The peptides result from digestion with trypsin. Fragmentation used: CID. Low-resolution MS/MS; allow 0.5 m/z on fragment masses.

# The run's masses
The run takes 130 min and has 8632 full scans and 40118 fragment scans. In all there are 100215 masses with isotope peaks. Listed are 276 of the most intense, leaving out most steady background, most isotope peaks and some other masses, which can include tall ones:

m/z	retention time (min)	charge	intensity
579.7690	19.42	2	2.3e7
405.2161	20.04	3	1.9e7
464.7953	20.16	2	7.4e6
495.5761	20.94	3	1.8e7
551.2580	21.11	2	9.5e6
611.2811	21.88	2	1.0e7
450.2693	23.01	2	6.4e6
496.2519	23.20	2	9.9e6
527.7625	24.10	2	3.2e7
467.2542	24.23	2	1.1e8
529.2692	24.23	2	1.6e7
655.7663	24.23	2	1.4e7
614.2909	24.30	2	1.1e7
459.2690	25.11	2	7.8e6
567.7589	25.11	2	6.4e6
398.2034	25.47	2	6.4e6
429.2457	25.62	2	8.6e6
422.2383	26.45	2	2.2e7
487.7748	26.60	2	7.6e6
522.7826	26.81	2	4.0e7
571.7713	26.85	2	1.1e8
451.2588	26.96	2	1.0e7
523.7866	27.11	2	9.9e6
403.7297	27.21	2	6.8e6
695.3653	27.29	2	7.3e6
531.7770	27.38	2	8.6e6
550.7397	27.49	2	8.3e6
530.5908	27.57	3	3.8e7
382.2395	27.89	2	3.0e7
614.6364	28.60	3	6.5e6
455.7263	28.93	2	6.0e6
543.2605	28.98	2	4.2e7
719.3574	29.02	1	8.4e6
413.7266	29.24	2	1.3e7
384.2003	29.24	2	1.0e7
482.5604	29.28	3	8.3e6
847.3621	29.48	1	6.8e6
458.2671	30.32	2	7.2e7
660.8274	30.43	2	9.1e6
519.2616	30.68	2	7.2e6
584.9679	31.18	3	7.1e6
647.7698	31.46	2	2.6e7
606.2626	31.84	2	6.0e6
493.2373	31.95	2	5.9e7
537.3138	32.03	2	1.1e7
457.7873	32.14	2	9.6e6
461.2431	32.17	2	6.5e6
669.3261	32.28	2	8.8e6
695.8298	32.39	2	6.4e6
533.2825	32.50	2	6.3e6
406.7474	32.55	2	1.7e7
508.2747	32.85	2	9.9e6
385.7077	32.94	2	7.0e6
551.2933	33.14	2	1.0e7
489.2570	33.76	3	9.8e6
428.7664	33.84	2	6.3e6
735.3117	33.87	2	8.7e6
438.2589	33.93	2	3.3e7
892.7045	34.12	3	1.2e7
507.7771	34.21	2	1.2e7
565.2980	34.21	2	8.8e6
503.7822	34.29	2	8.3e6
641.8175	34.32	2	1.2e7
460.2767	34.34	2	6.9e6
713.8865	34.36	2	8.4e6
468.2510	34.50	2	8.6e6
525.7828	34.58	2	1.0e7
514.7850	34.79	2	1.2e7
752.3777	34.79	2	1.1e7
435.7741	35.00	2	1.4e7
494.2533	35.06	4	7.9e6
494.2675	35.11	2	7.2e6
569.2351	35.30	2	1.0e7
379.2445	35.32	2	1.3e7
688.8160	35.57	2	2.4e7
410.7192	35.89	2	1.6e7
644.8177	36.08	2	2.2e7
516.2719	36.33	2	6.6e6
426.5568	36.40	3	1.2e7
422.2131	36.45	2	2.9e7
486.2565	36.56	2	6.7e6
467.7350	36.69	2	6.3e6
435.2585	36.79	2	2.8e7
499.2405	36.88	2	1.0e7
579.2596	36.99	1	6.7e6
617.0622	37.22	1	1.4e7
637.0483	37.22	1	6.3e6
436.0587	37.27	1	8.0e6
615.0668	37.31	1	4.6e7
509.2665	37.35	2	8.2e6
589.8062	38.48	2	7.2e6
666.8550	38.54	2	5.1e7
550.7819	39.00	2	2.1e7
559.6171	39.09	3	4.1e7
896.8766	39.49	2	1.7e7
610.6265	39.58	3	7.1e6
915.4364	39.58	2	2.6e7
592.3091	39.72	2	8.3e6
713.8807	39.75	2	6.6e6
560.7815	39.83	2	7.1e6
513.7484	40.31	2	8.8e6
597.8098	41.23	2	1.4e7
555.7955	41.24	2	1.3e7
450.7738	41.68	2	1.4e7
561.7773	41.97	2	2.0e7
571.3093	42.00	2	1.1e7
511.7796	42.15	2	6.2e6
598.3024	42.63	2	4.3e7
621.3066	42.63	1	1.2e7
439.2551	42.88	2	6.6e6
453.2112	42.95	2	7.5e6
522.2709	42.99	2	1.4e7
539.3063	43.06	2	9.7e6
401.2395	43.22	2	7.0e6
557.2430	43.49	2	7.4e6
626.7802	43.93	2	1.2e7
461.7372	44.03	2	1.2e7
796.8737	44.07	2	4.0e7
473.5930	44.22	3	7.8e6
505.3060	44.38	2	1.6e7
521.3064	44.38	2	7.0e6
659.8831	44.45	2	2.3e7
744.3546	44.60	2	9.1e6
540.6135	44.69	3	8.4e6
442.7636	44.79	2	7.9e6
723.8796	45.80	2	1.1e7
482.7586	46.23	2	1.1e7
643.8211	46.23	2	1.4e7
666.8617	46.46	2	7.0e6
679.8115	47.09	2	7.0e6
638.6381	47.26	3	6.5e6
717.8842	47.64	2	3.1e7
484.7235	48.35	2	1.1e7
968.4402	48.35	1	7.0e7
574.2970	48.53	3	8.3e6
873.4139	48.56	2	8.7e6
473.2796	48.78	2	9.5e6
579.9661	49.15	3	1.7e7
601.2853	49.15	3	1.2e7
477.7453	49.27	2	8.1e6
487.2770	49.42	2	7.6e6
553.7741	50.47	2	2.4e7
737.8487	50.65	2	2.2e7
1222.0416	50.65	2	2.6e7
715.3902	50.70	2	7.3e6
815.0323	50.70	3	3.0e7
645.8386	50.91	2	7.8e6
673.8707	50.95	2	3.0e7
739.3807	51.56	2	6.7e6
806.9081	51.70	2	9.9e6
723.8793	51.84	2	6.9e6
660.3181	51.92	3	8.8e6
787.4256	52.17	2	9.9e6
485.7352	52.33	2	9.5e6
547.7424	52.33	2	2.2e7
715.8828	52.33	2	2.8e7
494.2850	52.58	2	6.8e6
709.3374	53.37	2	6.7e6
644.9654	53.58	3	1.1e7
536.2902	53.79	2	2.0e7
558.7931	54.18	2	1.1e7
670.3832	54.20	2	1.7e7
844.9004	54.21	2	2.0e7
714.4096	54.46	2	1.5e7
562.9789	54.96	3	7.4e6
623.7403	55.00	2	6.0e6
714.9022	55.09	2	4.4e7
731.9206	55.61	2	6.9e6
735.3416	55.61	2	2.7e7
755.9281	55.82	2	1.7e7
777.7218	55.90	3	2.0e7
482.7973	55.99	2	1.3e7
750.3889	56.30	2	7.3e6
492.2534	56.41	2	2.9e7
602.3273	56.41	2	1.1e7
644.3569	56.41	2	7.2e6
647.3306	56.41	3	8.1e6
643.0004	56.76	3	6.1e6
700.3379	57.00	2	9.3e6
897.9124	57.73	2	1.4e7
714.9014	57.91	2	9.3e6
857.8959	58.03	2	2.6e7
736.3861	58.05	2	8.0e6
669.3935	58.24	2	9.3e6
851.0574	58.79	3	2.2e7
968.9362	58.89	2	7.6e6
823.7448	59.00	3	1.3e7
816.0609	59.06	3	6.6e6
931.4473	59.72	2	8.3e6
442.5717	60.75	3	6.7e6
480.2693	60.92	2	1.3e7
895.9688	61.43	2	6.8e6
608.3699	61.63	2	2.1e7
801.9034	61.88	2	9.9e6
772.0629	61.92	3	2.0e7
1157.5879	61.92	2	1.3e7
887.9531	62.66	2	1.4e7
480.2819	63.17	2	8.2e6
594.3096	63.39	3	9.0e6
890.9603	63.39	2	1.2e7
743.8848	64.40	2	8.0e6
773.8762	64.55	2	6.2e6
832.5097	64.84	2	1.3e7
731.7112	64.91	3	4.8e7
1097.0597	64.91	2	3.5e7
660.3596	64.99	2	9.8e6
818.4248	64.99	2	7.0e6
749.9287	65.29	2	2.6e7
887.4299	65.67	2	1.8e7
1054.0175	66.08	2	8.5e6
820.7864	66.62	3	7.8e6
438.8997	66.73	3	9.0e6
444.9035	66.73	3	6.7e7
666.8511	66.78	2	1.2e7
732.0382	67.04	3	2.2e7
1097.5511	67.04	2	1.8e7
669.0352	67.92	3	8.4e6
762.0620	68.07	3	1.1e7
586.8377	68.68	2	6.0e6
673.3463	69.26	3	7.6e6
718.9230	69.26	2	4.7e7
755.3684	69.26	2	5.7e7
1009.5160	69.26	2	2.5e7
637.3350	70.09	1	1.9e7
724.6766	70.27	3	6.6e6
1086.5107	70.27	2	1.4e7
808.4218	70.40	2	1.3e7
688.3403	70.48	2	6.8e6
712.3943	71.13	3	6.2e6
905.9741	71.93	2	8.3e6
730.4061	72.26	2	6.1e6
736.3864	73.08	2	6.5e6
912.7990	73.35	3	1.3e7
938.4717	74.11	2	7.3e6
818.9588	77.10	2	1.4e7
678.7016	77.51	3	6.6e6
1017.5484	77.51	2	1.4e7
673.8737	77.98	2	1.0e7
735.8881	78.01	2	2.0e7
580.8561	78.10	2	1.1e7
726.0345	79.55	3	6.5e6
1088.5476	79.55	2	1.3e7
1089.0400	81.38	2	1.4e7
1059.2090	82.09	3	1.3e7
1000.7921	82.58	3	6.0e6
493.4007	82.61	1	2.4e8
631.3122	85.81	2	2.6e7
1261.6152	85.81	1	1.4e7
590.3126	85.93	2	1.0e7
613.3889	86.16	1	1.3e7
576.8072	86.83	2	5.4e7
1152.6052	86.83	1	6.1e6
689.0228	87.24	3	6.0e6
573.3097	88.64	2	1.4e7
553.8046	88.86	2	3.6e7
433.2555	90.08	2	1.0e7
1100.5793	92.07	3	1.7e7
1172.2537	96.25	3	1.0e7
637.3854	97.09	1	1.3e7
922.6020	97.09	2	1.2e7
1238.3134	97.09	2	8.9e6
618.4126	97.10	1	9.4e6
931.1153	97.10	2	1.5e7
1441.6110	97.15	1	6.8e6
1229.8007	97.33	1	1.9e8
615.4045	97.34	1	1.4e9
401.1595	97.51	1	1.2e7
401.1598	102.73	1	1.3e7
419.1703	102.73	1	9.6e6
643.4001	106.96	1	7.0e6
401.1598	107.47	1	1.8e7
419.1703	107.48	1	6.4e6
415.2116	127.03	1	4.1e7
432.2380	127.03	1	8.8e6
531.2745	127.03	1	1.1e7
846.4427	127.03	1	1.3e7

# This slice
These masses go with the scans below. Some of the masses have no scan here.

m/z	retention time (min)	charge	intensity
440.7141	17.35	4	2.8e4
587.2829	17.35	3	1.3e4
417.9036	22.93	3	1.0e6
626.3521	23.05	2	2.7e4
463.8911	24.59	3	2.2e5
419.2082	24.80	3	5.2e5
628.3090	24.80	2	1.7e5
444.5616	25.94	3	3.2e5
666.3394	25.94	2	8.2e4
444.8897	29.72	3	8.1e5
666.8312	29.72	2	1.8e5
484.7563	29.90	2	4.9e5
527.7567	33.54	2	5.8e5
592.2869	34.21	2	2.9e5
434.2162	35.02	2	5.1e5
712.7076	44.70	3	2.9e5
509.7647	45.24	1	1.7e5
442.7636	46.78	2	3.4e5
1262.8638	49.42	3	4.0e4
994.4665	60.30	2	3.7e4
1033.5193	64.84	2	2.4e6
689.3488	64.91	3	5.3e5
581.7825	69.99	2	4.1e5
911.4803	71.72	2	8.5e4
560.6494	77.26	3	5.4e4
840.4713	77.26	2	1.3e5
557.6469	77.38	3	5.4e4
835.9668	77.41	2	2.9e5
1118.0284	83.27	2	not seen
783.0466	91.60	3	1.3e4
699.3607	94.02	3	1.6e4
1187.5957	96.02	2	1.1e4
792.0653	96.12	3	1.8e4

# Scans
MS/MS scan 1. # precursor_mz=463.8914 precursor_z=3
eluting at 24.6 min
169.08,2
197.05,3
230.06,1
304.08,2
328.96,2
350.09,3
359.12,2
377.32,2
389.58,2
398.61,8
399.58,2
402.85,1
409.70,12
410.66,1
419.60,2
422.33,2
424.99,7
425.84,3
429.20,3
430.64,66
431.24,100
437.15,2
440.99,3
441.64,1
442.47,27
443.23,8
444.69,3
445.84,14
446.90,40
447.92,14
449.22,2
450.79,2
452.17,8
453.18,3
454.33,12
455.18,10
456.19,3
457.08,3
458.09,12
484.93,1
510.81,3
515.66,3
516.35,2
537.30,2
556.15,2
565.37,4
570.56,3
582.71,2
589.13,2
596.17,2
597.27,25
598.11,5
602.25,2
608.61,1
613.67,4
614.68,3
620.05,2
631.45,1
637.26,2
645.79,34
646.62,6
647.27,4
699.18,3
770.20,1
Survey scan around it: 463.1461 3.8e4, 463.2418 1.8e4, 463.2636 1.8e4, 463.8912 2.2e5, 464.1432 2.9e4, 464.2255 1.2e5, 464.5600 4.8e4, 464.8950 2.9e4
Explained peaks: b2 at 197.05 | y6(2+) at 350.09 | y10(3+) at 398.61 | y11(3+) at 431.24 | y8(2+) at 442.47 | p-H2O(3+) at 458.09 | y9(2+) at 515.66 | y10(2+) at 597.27 | b5-H2O at 602.25 | y11(2+) at 645.79 | y6 at 699.18
Best candidate: VPYM(+15.99)IASGNHER
Probability: 70%
Not ruled out: VPYM(+15.99)LASGNHER, 30%

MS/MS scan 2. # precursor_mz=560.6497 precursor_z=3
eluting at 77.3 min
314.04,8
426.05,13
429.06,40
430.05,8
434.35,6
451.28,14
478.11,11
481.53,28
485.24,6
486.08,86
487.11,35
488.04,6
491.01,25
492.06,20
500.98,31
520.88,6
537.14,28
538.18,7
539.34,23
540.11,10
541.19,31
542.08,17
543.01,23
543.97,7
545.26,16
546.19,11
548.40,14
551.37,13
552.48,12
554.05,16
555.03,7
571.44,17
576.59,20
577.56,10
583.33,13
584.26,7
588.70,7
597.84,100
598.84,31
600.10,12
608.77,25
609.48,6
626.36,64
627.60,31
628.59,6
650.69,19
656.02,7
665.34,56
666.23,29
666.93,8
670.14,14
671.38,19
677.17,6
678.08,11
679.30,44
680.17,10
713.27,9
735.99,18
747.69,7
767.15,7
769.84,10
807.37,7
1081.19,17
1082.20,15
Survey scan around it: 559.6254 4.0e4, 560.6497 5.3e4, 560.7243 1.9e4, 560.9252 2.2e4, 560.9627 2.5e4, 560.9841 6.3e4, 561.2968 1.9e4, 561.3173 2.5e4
Explained peaks: y3-H2O at 314.04 | b5 at 426.05 | y4 at 429.06 | y4 13C at 430.05 | y10(2+) at 485.24 | y5 at 486.08 | y5 13C at 487.11 | b6 at 539.34 | b12(2+) at 541.19 | y11(2+) at 543.01 | y12(2+) at 571.44 | b13-H2O(2+) at 588.70 | b13(2+) at 597.84 | b14(2+) at 626.36 | y7 at 670.14 | y14(2+) at 677.17 | y15(2+) at 713.27 | y16(2+) at 769.84
Best candidate: AAIAVLGDLADALGPNAK
Probability: 99%

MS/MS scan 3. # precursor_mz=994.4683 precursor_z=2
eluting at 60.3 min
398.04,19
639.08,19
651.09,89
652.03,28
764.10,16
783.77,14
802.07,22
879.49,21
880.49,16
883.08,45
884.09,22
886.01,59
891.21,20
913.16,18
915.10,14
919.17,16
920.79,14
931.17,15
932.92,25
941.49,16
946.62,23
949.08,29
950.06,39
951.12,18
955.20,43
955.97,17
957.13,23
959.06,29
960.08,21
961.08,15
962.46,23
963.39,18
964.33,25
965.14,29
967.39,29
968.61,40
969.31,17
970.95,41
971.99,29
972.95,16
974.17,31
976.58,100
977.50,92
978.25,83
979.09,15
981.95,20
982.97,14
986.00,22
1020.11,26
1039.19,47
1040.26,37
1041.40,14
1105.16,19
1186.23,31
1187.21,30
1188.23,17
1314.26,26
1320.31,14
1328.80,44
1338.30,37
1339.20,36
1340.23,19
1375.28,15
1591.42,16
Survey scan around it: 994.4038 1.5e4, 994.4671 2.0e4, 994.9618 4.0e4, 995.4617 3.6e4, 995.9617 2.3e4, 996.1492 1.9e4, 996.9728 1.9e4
Explained peaks: y5 at 639.08 | b7 at 802.07 | y7 at 883.08 | y7 13C at 884.09 | b8-H2O at 931.17 | b8 at 949.08 | y8-NH3 at 965.14 | p-NH3(2+) at 986.00 | y9 at 1039.19 | y9 13C at 1040.26 | b10 at 1105.16 | y10 at 1186.23 | y11 at 1314.26
Best candidate: STNEELQFGVDESYTLR
Probability: 60%

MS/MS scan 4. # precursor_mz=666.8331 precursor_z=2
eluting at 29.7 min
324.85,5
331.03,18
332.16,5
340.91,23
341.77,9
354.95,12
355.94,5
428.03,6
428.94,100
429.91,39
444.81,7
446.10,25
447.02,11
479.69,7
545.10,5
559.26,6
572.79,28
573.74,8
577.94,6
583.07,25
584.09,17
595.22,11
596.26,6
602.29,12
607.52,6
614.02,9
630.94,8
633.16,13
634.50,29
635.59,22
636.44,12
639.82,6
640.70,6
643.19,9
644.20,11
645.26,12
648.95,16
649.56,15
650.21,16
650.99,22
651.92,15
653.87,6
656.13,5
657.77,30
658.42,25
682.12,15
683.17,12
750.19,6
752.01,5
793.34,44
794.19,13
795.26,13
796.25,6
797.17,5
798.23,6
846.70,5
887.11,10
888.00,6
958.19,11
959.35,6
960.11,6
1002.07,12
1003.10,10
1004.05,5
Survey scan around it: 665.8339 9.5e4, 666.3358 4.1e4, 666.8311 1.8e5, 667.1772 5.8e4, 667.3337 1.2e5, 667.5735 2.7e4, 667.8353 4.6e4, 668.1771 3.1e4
Explained peaks: y3 at 331.03 | y4-H2O at 428.03 | y4-NH3 at 428.94 | y4-NH3 13C at 429.91 | y4 at 446.10 | y8(2+) at 479.69 | y10(2+) at 572.79 | y5 at 583.07 | b6-H2O at 633.16 | b6 at 650.99 | p-H2O(2+) at 657.77 | y6 at 682.12 | b7 at 750.19 | y7 at 795.26 | y7 13C at 796.25 | b8 at 887.11 | b8 13C at 888.00 | y8 at 958.19 | y8 13C at 959.35
Best candidate: TSGEYLVHN(+0.98)GVR
Probability: 95%

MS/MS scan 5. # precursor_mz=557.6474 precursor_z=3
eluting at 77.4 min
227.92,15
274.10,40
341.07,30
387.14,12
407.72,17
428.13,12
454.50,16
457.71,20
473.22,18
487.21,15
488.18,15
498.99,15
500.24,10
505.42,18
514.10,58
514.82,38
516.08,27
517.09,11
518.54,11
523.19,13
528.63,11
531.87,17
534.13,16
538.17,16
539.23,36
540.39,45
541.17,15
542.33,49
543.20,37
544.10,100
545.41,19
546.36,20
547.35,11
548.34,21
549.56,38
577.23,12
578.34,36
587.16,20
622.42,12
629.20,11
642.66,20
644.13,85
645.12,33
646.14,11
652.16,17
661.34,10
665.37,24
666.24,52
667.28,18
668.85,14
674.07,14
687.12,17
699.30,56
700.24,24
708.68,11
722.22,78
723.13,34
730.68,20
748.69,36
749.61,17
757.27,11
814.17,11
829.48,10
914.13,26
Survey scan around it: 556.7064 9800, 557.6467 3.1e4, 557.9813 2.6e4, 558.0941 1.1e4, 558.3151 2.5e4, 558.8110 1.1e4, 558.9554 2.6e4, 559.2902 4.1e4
Explained peaks: b2 at 227.92 | y2 at 274.10 | b3 at 341.07 | y3 at 387.14 | y8(2+) at 407.72 | b4 at 428.13 | b9(2+) at 457.71 | y9(2+) at 473.22 | b10(2+) at 514.10 | y4 at 516.08 | y4 13C at 517.09 | b5-H2O at 523.19 | b12(2+) at 578.34 | y5 at 587.16 | y12(2+) at 622.42 | b13(2+) at 642.66 | y6 at 644.13 | y6 13C at 645.12 | y13(2+) at 666.24 | b14(2+) at 699.30 | y14(2+) at 722.22 | b15(2+) at 748.69 | y7 at 757.27 | y8 at 814.17
Best candidate: NLLSLGQMGLGAELVR
Probability: 99%

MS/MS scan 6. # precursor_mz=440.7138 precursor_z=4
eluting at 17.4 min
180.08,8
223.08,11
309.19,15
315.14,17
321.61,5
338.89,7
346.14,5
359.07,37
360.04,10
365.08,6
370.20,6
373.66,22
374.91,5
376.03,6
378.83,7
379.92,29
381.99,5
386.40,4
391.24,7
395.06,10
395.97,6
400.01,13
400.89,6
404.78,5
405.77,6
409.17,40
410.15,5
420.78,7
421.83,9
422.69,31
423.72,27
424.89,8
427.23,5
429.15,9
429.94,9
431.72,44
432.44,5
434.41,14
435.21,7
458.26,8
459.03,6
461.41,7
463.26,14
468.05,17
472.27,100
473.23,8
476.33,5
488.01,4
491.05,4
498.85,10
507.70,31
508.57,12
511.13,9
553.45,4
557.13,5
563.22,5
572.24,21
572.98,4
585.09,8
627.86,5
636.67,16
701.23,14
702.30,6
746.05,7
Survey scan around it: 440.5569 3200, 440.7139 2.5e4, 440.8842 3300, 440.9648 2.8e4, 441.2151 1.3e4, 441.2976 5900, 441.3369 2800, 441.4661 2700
Explained peaks: y5(2+) or y8-H2O(3+) at 309.19 | y3 at 359.07 | b6(2+) at 373.66 | b7(2+) at 409.17 | y8-H2O(2+) at 463.26 | b12(3+) or y12(3+) at 468.05 | y8(2+) at 472.27 | y9-H2O(2+) at 498.85 | y9(2+) at 507.70 | b10(2+) or y10(2+) at 572.24 | y11(2+) or b11(2+) at 636.67
Best candidate: TEEEEKAPKTEEPSR
Probability: 99%

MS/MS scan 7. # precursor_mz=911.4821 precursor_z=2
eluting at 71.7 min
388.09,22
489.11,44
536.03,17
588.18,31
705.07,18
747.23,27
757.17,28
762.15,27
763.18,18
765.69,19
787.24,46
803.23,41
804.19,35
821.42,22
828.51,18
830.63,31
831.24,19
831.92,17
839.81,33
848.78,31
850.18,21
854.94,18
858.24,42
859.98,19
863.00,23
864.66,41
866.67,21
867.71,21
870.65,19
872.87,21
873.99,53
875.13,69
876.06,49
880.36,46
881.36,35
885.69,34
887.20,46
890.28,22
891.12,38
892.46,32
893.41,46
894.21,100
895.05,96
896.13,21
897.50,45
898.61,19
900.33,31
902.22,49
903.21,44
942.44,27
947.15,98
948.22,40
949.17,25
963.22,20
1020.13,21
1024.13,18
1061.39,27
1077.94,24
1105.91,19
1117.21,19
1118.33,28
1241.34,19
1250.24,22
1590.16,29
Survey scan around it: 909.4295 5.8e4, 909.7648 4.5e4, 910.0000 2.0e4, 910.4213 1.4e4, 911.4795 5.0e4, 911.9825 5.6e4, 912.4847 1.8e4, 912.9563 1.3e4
Explained peaks: no assignments
Best candidate: no peptide assigned

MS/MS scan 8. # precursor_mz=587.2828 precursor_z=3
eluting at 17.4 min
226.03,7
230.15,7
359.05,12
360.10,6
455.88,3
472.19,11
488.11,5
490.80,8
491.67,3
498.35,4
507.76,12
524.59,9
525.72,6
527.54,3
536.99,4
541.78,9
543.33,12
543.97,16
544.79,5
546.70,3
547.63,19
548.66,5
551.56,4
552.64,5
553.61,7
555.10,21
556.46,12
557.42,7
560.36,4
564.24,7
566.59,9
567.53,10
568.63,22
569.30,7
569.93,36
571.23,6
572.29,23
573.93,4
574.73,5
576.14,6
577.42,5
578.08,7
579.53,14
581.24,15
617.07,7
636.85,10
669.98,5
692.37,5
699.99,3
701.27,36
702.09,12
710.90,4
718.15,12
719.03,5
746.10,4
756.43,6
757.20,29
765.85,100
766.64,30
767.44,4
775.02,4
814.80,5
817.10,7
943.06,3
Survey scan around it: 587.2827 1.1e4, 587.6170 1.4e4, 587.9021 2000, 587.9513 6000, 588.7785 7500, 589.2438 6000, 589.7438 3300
Same neutral mass as scan 6, at another charge and at about the same time. Recurring here: that scan's y3, y8(2+) and y9(2+).
Explained peaks: y3 at 359.05 | y8(2+) at 472.19 | y4 at 488.11 | y9(2+) at 507.76 | b10(2+) or y10(2+) at 572.29 | p-H2O(3+) at 581.24 | b12(2+) or y12(2+) at 701.27 | y6 at 718.15 | y6 13C at 719.03 | y13(2+) at 765.85
Best candidate: TEEEEKAPKTEEPSR
Probability: 99%

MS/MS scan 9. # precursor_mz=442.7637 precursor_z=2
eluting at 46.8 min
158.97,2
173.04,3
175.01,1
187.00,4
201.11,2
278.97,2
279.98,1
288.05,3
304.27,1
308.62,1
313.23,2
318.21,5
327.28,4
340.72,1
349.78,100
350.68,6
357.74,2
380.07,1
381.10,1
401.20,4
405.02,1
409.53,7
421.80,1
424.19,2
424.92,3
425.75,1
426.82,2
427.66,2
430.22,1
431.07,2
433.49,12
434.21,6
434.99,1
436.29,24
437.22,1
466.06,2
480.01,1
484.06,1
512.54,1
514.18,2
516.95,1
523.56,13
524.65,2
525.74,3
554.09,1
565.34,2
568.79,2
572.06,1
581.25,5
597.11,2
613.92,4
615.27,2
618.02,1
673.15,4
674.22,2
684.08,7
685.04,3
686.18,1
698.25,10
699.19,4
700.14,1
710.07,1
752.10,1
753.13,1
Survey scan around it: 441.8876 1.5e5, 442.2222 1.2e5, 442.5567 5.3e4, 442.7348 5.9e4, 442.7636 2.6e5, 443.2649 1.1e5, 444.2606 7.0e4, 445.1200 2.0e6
Explained peaks: b2 at 187.00 | y2 at 288.05 | y6(2+) at 349.78 | y3 at 401.20 | p-H2O(2+) at 433.49 | b6 at 597.11 | y6 at 698.25 | y6 13C at 699.19
Best candidate: DAPSLLLR
Probability: 50%

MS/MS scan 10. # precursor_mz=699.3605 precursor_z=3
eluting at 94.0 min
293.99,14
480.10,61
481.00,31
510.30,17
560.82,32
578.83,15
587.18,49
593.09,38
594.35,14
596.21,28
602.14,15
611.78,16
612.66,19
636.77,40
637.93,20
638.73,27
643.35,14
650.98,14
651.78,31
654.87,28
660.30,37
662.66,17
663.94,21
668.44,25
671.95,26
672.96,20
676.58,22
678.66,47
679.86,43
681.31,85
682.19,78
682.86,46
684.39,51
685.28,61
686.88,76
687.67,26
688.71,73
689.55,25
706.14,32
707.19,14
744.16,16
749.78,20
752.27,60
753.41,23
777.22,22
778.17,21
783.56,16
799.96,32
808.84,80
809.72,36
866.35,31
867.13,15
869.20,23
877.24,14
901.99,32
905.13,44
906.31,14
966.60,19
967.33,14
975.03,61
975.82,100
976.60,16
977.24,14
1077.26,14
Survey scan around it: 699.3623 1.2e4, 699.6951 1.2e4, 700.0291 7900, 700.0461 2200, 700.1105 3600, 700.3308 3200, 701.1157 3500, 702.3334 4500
Explained peaks: y2 at 293.99 | y4 at 480.10 | b10(2+) at 510.30 | b11(2+) at 560.82 | y5 at 593.09 | b12(2+) at 596.21 | b13(2+) or y13(2+) at 660.30 | y6 at 706.14 | y6 13C at 707.19 | b15(2+) at 752.27 | y7 at 777.22 | b16(2+) at 808.84 | b17(2+) at 866.35 | b8 at 877.24 | b18(2+) at 901.99 | y8 at 905.13 | y8 13C at 906.31 | b19(2+) at 975.82 | y10 at 1077.26
Best candidate: DEHPLAN(+0.98)VAATAQALLDAFK
Probability: 90%

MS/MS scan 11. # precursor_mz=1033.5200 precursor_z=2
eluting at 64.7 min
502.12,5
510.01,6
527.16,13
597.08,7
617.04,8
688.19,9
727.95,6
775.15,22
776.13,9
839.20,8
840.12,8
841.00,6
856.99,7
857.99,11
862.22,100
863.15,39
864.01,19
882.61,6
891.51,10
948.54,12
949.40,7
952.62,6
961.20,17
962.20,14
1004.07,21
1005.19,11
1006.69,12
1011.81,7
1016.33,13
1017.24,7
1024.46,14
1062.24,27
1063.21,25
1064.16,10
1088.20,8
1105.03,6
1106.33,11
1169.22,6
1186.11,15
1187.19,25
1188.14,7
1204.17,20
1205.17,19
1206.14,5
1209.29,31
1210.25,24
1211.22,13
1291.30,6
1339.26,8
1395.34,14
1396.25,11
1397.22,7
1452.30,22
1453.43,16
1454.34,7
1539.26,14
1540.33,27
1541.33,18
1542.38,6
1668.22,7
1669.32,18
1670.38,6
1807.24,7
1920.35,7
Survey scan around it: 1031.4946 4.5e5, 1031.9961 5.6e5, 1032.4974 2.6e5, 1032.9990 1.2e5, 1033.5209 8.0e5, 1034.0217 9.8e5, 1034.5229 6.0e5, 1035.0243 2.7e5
Explained peaks: y4 at 502.12 | b5-NH3 at 510.01 | b5 at 527.16 | b6-NH3 at 597.08 | y5 at 617.04 | y6 at 688.19 | b8 at 727.95 | y7 at 775.15 | y7 13C at 776.13 | b9-H2O at 839.20 | b9-NH3 at 840.12 | b9 at 856.99 | y8 at 862.22 | y8 13C at 863.15 | y17(2+) at 891.51 | y18(2+) at 948.54 | y9 at 961.20 | b10 at 1004.07 | b10 13C at 1005.19 | p-H2O(2+) at 1024.46 | y10 at 1062.24 | b11-NH3 at 1088.20 | b11 at 1105.03 | b12-H2O at 1186.11 | b12-NH3 at 1187.19 | b12-NH3 13C at 1188.14 | b12 at 1204.17 | y11 at 1209.29 | y11 13C at 1210.25 | b13 at 1291.30 | y13 at 1395.34 | y13 13C at 1396.25 | y14 at 1452.30 | y14 13C at 1453.43 | y15 at 1539.26
Best candidate: VANIESGGEFTVSSADEILK
Probability: 99%

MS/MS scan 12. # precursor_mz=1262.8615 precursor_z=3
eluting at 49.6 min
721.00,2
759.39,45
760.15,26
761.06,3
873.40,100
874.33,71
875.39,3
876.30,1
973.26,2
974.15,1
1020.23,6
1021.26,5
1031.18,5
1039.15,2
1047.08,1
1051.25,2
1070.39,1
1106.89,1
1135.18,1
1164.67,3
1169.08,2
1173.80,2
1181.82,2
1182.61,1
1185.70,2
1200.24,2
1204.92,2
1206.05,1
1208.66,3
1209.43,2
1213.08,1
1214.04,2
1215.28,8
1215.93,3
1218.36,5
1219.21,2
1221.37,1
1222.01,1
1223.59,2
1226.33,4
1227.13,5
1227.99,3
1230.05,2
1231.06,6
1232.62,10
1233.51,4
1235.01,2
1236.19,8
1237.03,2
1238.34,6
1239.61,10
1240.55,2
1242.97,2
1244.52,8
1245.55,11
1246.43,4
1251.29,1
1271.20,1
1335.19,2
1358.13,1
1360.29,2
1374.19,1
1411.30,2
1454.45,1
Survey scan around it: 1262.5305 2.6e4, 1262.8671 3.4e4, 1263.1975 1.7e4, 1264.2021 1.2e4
Explained peaks: no assignments
Best candidate: no confident match

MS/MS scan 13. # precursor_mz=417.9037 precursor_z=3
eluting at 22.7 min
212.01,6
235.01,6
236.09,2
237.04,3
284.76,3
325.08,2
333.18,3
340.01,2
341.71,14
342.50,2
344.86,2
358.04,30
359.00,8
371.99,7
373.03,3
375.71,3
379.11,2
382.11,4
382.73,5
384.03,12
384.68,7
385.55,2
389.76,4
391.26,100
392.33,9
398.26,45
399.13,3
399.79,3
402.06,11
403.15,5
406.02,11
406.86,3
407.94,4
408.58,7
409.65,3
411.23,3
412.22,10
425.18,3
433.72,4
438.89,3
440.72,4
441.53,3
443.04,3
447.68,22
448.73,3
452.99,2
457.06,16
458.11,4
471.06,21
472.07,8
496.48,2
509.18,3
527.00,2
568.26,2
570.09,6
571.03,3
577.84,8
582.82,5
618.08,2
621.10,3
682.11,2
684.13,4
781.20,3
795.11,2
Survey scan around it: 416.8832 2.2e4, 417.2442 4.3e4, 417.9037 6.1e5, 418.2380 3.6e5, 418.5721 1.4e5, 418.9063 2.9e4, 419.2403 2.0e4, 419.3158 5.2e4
Explained peaks: b2 at 235.01 | b6(2+) at 341.71 | y3 at 358.04 | y3 13C at 359.00 | b3 at 371.99 | y7(2+) at 391.26 | b7(2+) at 398.26 | y8(2+) at 440.72 | b8(2+) at 447.68 | y4 at 457.06 | y4 13C at 458.11 | b4 at 471.06 | b4 13C at 472.07 | y9(2+) at 509.18 | y10(2+) at 577.84 | b6 at 682.11 | y7 at 781.20
Best candidate: PHHVPNIVPNK
Probability: 99%

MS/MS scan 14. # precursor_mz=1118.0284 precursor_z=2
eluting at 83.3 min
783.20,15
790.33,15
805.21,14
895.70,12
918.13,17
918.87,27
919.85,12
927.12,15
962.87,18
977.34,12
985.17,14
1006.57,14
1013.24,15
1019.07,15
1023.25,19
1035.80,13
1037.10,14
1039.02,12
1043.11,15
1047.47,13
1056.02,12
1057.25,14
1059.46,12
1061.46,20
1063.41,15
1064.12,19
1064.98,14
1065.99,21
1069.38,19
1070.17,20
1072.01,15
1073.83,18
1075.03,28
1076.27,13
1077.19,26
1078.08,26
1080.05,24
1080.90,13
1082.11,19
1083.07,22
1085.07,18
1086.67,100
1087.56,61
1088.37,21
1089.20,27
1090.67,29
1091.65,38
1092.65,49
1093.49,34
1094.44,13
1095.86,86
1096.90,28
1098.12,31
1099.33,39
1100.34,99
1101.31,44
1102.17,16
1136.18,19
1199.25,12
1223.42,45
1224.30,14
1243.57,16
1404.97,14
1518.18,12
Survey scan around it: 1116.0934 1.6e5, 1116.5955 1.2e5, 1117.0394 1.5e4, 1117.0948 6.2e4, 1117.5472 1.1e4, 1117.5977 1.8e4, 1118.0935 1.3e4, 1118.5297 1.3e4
Explained peaks: no assignments
Best candidate: unassigned

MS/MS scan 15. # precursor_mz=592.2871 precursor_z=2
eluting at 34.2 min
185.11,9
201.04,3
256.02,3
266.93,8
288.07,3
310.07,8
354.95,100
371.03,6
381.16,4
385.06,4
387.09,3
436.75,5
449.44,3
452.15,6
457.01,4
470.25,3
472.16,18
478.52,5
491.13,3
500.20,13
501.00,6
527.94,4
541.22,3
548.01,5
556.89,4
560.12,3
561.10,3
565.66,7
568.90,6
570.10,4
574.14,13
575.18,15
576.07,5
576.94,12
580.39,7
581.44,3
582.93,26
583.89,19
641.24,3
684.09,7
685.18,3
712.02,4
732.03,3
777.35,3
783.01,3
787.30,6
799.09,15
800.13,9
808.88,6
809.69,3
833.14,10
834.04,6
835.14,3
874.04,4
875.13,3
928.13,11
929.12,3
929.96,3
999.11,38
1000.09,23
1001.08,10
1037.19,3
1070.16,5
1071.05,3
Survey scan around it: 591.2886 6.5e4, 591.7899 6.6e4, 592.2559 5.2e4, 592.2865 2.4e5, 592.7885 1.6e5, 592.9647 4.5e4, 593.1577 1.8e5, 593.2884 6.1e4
Explained peaks: b2 at 185.11 | b3 at 256.02 | y2 at 310.07 | y3 at 381.16 | b4 at 385.06 | y4 at 452.15 | y9(2+) or b5 at 500.20 | y6 at 684.09 | y6 13C at 685.18 | b7 at 732.03 | y7 at 799.09 | y7 13C at 800.13 | b9 at 874.04 | b9 13C at 875.13 | y8 at 928.13 | y8 13C at 929.12 | y9 at 999.11 | y9 13C at 1000.09 | b10 at 1037.19 | y10 at 1070.16 | y10 13C at 1071.05
Best candidate: IAAEDTMAAYK
Probability: 99%

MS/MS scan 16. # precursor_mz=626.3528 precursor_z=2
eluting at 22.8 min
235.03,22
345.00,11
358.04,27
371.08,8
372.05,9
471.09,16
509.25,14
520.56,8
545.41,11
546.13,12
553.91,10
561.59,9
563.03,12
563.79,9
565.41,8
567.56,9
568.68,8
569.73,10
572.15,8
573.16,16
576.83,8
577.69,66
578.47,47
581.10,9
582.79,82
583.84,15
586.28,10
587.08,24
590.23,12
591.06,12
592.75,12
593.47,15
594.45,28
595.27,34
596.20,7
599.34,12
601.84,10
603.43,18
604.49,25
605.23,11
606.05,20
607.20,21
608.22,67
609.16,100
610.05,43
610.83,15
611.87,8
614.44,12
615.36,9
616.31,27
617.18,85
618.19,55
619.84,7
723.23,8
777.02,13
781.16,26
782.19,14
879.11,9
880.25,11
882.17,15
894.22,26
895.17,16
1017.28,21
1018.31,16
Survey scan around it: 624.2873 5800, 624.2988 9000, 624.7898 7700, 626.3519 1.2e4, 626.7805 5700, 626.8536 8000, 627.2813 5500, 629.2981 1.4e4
Same neutral mass as scan 13, in a different charge state and at about the same time. Recurring here: that scan's b2, b3, b4, y3, y7, y9(2+) and y10(2+).
Explained peaks: b2 at 235.03 | y3 at 358.04 | b3 at 372.05 | b4 at 471.09 | y9(2+) at 509.25 | y10(2+) at 577.69 | p-H2O(2+) at 617.18 | y7 at 781.16 | y7 13C at 782.19 | y8 at 880.25 | b8 at 894.22 | b8 13C at 895.17 | y9 at 1017.28 | y9 13C at 1018.31
Best candidate: PHHVPNIVPNK
Probability: 95%

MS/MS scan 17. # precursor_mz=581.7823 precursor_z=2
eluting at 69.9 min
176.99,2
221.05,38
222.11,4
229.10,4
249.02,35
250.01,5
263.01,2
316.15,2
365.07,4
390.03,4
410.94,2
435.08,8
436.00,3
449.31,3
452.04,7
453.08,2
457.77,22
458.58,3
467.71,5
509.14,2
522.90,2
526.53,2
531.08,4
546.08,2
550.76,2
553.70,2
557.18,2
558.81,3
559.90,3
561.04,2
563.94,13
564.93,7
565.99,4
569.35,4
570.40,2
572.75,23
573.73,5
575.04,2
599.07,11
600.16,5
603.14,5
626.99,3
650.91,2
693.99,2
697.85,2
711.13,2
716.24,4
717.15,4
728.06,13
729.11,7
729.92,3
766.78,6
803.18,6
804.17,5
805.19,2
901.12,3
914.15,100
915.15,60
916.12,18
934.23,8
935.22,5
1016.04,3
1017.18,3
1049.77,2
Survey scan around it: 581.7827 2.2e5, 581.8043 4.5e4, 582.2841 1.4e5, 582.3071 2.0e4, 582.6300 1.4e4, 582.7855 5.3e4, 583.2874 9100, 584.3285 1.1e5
Explained peaks: a2 at 221.05 | b2 at 249.02 | y3 at 365.07 | y4 at 452.04 | y4 13C at 453.08 | y7(2+) at 457.77 | y8(2+) at 531.08 | b4-H2O at 546.08 | b4 at 563.94 | p-H2O(2+) at 572.75 | y5 at 599.07 | y5 13C at 600.16 | y6 at 728.06 | y6 13C at 729.11 | y7 at 914.15 | y7 13C at 915.15 | b8 at 1016.04
Best candidate: TFWEFSAFK
Probability: 99%

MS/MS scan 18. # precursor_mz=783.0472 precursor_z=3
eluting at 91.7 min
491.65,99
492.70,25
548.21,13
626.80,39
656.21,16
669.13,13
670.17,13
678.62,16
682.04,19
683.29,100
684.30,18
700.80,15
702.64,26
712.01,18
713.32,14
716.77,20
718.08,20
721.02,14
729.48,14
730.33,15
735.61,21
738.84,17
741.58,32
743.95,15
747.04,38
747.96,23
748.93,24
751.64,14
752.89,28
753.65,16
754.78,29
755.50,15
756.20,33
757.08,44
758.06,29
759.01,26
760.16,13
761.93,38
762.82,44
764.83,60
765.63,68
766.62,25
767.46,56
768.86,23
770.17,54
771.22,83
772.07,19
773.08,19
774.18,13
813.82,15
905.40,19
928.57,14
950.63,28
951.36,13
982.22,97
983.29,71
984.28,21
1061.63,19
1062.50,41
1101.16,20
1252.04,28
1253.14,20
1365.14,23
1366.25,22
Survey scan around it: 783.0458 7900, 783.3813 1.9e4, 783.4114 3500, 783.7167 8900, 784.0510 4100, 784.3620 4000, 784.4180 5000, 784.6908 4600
Explained peaks: y8(2+) at 491.65 | y9(2+) at 548.21 | b10(2+) at 626.80 | y11(2+) at 669.13 | b11(2+) at 683.29 | b6 at 721.02 | y6 at 756.20 | y13(2+) at 813.82 | y8 at 982.22 | y8 13C at 983.29 | b18(2+) at 1101.16
Best candidate: VFIMDN(+0.98)C(+57.02)EEIIPEYLSFVK
Probability: 15%
Not ruled out: VFIMDN(+0.98)C(+57.02)EELIPEYLSFVK, 10%

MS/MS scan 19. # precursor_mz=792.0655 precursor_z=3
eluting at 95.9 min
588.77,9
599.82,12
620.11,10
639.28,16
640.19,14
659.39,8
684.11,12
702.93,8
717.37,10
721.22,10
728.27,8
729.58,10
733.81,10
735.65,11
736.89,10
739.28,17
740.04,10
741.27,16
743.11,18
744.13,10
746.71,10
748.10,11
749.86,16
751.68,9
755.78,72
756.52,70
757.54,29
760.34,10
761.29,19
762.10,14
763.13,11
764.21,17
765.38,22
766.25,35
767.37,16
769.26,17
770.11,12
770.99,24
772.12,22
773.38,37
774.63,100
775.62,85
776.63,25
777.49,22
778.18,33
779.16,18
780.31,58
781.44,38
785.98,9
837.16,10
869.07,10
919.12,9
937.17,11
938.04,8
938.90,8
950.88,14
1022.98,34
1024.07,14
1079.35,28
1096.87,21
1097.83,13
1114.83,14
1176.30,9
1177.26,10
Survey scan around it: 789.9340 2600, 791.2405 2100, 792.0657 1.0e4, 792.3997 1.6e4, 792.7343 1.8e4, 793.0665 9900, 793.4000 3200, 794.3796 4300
Explained peaks: y10(2+) at 599.82 | y6 at 721.22 | y13(2+) at 728.27
Best candidate: FPVLYWLSGLTC(+57.02)TDENFIAK
Probability: 90%

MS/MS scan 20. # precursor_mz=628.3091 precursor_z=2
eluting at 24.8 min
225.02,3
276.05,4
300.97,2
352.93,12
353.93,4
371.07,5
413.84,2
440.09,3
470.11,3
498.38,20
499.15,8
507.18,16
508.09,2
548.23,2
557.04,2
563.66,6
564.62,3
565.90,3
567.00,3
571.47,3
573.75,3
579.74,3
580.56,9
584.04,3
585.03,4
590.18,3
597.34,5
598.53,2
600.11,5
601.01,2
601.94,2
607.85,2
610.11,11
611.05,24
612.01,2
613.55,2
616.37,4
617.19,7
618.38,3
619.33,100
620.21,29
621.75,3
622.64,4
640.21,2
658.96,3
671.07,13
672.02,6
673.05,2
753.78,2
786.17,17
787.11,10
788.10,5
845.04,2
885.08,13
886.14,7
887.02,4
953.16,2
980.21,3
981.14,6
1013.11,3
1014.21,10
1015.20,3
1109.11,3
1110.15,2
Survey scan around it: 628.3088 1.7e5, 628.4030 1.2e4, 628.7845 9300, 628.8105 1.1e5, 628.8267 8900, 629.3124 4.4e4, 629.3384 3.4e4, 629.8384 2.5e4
Explained peaks: b2-H2O at 225.02 | b3-H2O at 352.93 | b3 at 371.07 | y4 at 440.09 | b4 at 470.11 | y9-H2O(2+) at 498.38 | y9(2+) at 507.18 | y10(2+) at 563.66 | b5 at 585.03 | y5 at 600.11 | y5 13C at 601.01 | p-H2O(2+) at 619.33 | y6 at 671.07 | y6 13C at 672.02 | y7 at 786.17 | y7 13C at 787.11 | y8 at 885.08 | y8 13C at 886.14 | b8 at 953.16
Best candidate: ELQVDAC(+57.02)HGVK
Probability: 99%

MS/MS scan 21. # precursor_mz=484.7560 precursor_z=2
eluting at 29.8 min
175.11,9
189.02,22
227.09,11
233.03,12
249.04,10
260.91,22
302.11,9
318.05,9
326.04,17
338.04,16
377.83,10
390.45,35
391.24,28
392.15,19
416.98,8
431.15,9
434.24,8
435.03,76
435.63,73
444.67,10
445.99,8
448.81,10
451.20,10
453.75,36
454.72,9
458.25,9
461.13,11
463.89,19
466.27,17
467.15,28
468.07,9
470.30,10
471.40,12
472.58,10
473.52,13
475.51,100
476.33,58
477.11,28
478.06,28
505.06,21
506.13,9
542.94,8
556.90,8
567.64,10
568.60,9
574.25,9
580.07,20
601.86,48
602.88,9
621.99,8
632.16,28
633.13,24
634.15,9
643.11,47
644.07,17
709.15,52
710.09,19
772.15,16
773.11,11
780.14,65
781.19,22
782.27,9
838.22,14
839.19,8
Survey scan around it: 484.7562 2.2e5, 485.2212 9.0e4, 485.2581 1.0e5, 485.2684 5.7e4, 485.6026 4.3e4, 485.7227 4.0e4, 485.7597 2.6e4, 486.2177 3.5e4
Explained peaks: b2 at 189.02 | b3-H2O at 318.05 | y7(2+) at 390.45 | y8(2+) at 434.24 | b4-H2O at 445.99 | b4 at 463.89 | p-H2O(2+) at 475.51 | y5 at 505.06 | y5 13C at 506.13 | y7 at 780.14 | y7 13C at 781.19
Best candidate: TSFQLTGSK
Probability: 60%

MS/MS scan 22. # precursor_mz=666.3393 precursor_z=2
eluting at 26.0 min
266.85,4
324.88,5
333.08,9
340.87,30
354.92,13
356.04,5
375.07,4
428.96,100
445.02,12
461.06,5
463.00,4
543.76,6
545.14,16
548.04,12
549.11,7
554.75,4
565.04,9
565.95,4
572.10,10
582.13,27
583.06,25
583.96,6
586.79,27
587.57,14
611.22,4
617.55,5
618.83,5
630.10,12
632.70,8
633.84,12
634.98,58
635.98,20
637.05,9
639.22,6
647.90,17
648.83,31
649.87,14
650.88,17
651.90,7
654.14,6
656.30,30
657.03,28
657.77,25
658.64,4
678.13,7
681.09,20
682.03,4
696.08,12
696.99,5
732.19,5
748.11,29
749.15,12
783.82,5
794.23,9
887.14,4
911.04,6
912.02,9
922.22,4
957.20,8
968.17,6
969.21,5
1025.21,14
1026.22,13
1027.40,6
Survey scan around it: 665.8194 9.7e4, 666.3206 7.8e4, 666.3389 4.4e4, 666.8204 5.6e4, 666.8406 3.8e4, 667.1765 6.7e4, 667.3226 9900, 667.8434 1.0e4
Explained peaks: y6(2+) at 340.87 | b4 at 375.07 | y4 at 445.02 | y9(2+) at 543.76 | y5-NH3 at 565.04 | y5-NH3 13C at 565.95 | y10(2+) at 572.10 | y5 at 582.13 | p-H2O(2+) at 657.03 | y6 at 681.09 | y6 13C at 682.03 | b7-H2O at 732.19 | y7 at 794.23 | b8 at 887.14 | y8 at 957.20
Best candidate: TSGEYLVHNGVR
Probability: 99%

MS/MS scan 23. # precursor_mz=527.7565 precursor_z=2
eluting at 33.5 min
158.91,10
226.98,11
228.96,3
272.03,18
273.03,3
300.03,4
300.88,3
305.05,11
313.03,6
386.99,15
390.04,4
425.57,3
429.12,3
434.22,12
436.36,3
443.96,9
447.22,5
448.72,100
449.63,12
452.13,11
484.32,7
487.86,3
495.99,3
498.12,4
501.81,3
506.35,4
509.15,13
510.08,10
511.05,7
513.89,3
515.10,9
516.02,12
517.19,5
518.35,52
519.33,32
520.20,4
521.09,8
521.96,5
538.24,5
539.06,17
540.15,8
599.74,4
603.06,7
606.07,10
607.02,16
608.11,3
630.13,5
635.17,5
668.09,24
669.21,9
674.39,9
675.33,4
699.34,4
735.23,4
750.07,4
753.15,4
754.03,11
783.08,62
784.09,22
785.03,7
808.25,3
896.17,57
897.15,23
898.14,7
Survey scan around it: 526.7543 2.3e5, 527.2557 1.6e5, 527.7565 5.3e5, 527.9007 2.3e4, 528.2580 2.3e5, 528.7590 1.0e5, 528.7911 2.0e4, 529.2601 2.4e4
Explained peaks: b2 at 158.91 | b3 at 272.03 | y3 at 305.05 | b4 at 386.99 | y8(2+) at 448.72 | y4 at 452.13 | b5-H2O at 498.12 | b5 at 516.02 | b5 13C at 517.19 | p-H2O(2+) at 518.35 | y5-H2O at 521.09 | y5 at 539.06 | y5 13C at 540.15 | b6 at 603.06 | y6 at 668.09 | y6 13C at 669.21 | b7 at 750.07 | y7 at 783.08 | y7 13C at 784.09 | y8 at 896.17 | y8 13C at 897.15
Best candidate: SALDESFSAK
Probability: 99%

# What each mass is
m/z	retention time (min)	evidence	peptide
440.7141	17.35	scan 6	TEEEEKAPKTEEPSR
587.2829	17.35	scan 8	TEEEEKAPKTEEPSR
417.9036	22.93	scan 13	PHHVPNIVPNK
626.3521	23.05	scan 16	PHHVPNIVPNK
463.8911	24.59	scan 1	VPYM(+15.99)IASGNHER (I or L uncertain)
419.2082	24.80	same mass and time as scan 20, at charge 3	ELQVDAC(+57.02)HGVK
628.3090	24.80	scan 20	ELQVDAC(+57.02)HGVK
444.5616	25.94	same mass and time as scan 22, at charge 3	TSGEYLVHNGVR
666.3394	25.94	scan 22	TSGEYLVHNGVR
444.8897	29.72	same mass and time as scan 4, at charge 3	TSGEYLVHN(+0.98)GVR
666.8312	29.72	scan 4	TSGEYLVHN(+0.98)GVR
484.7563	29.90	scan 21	TSFQLTGSK (uncertain)
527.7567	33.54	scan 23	SALDESFSAK
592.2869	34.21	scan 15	IAAEDTMAAYK
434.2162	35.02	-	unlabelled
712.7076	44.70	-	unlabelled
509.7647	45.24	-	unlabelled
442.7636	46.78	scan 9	DAPSLLLR (uncertain)
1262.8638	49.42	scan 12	unlabelled
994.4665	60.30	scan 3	STNEELQFGVDESYTLR (uncertain)
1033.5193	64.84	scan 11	VANIESGGEFTVSSADEILK
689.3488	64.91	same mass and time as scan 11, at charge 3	VANIESGGEFTVSSADEILK
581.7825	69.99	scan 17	TFWEFSAFK
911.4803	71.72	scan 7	unlabelled
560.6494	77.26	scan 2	AAIAVLGDLADALGPNAK
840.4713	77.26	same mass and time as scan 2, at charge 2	AAIAVLGDLADALGPNAK
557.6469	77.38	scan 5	NLLSLGQMGLGAELVR
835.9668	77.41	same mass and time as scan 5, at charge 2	NLLSLGQMGLGAELVR
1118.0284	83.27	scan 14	unlabelled
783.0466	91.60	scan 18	VFIMDN(+0.98)C(+57.02)EEIIPEYLSFVK (only a guess)
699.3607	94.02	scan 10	DEHPLAN(+0.98)VAATAQALLDAFK
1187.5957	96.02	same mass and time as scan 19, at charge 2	FPVLYWLSGLTC(+57.02)TDENFIAK
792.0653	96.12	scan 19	FPVLYWLSGLTC(+57.02)TDENFIAK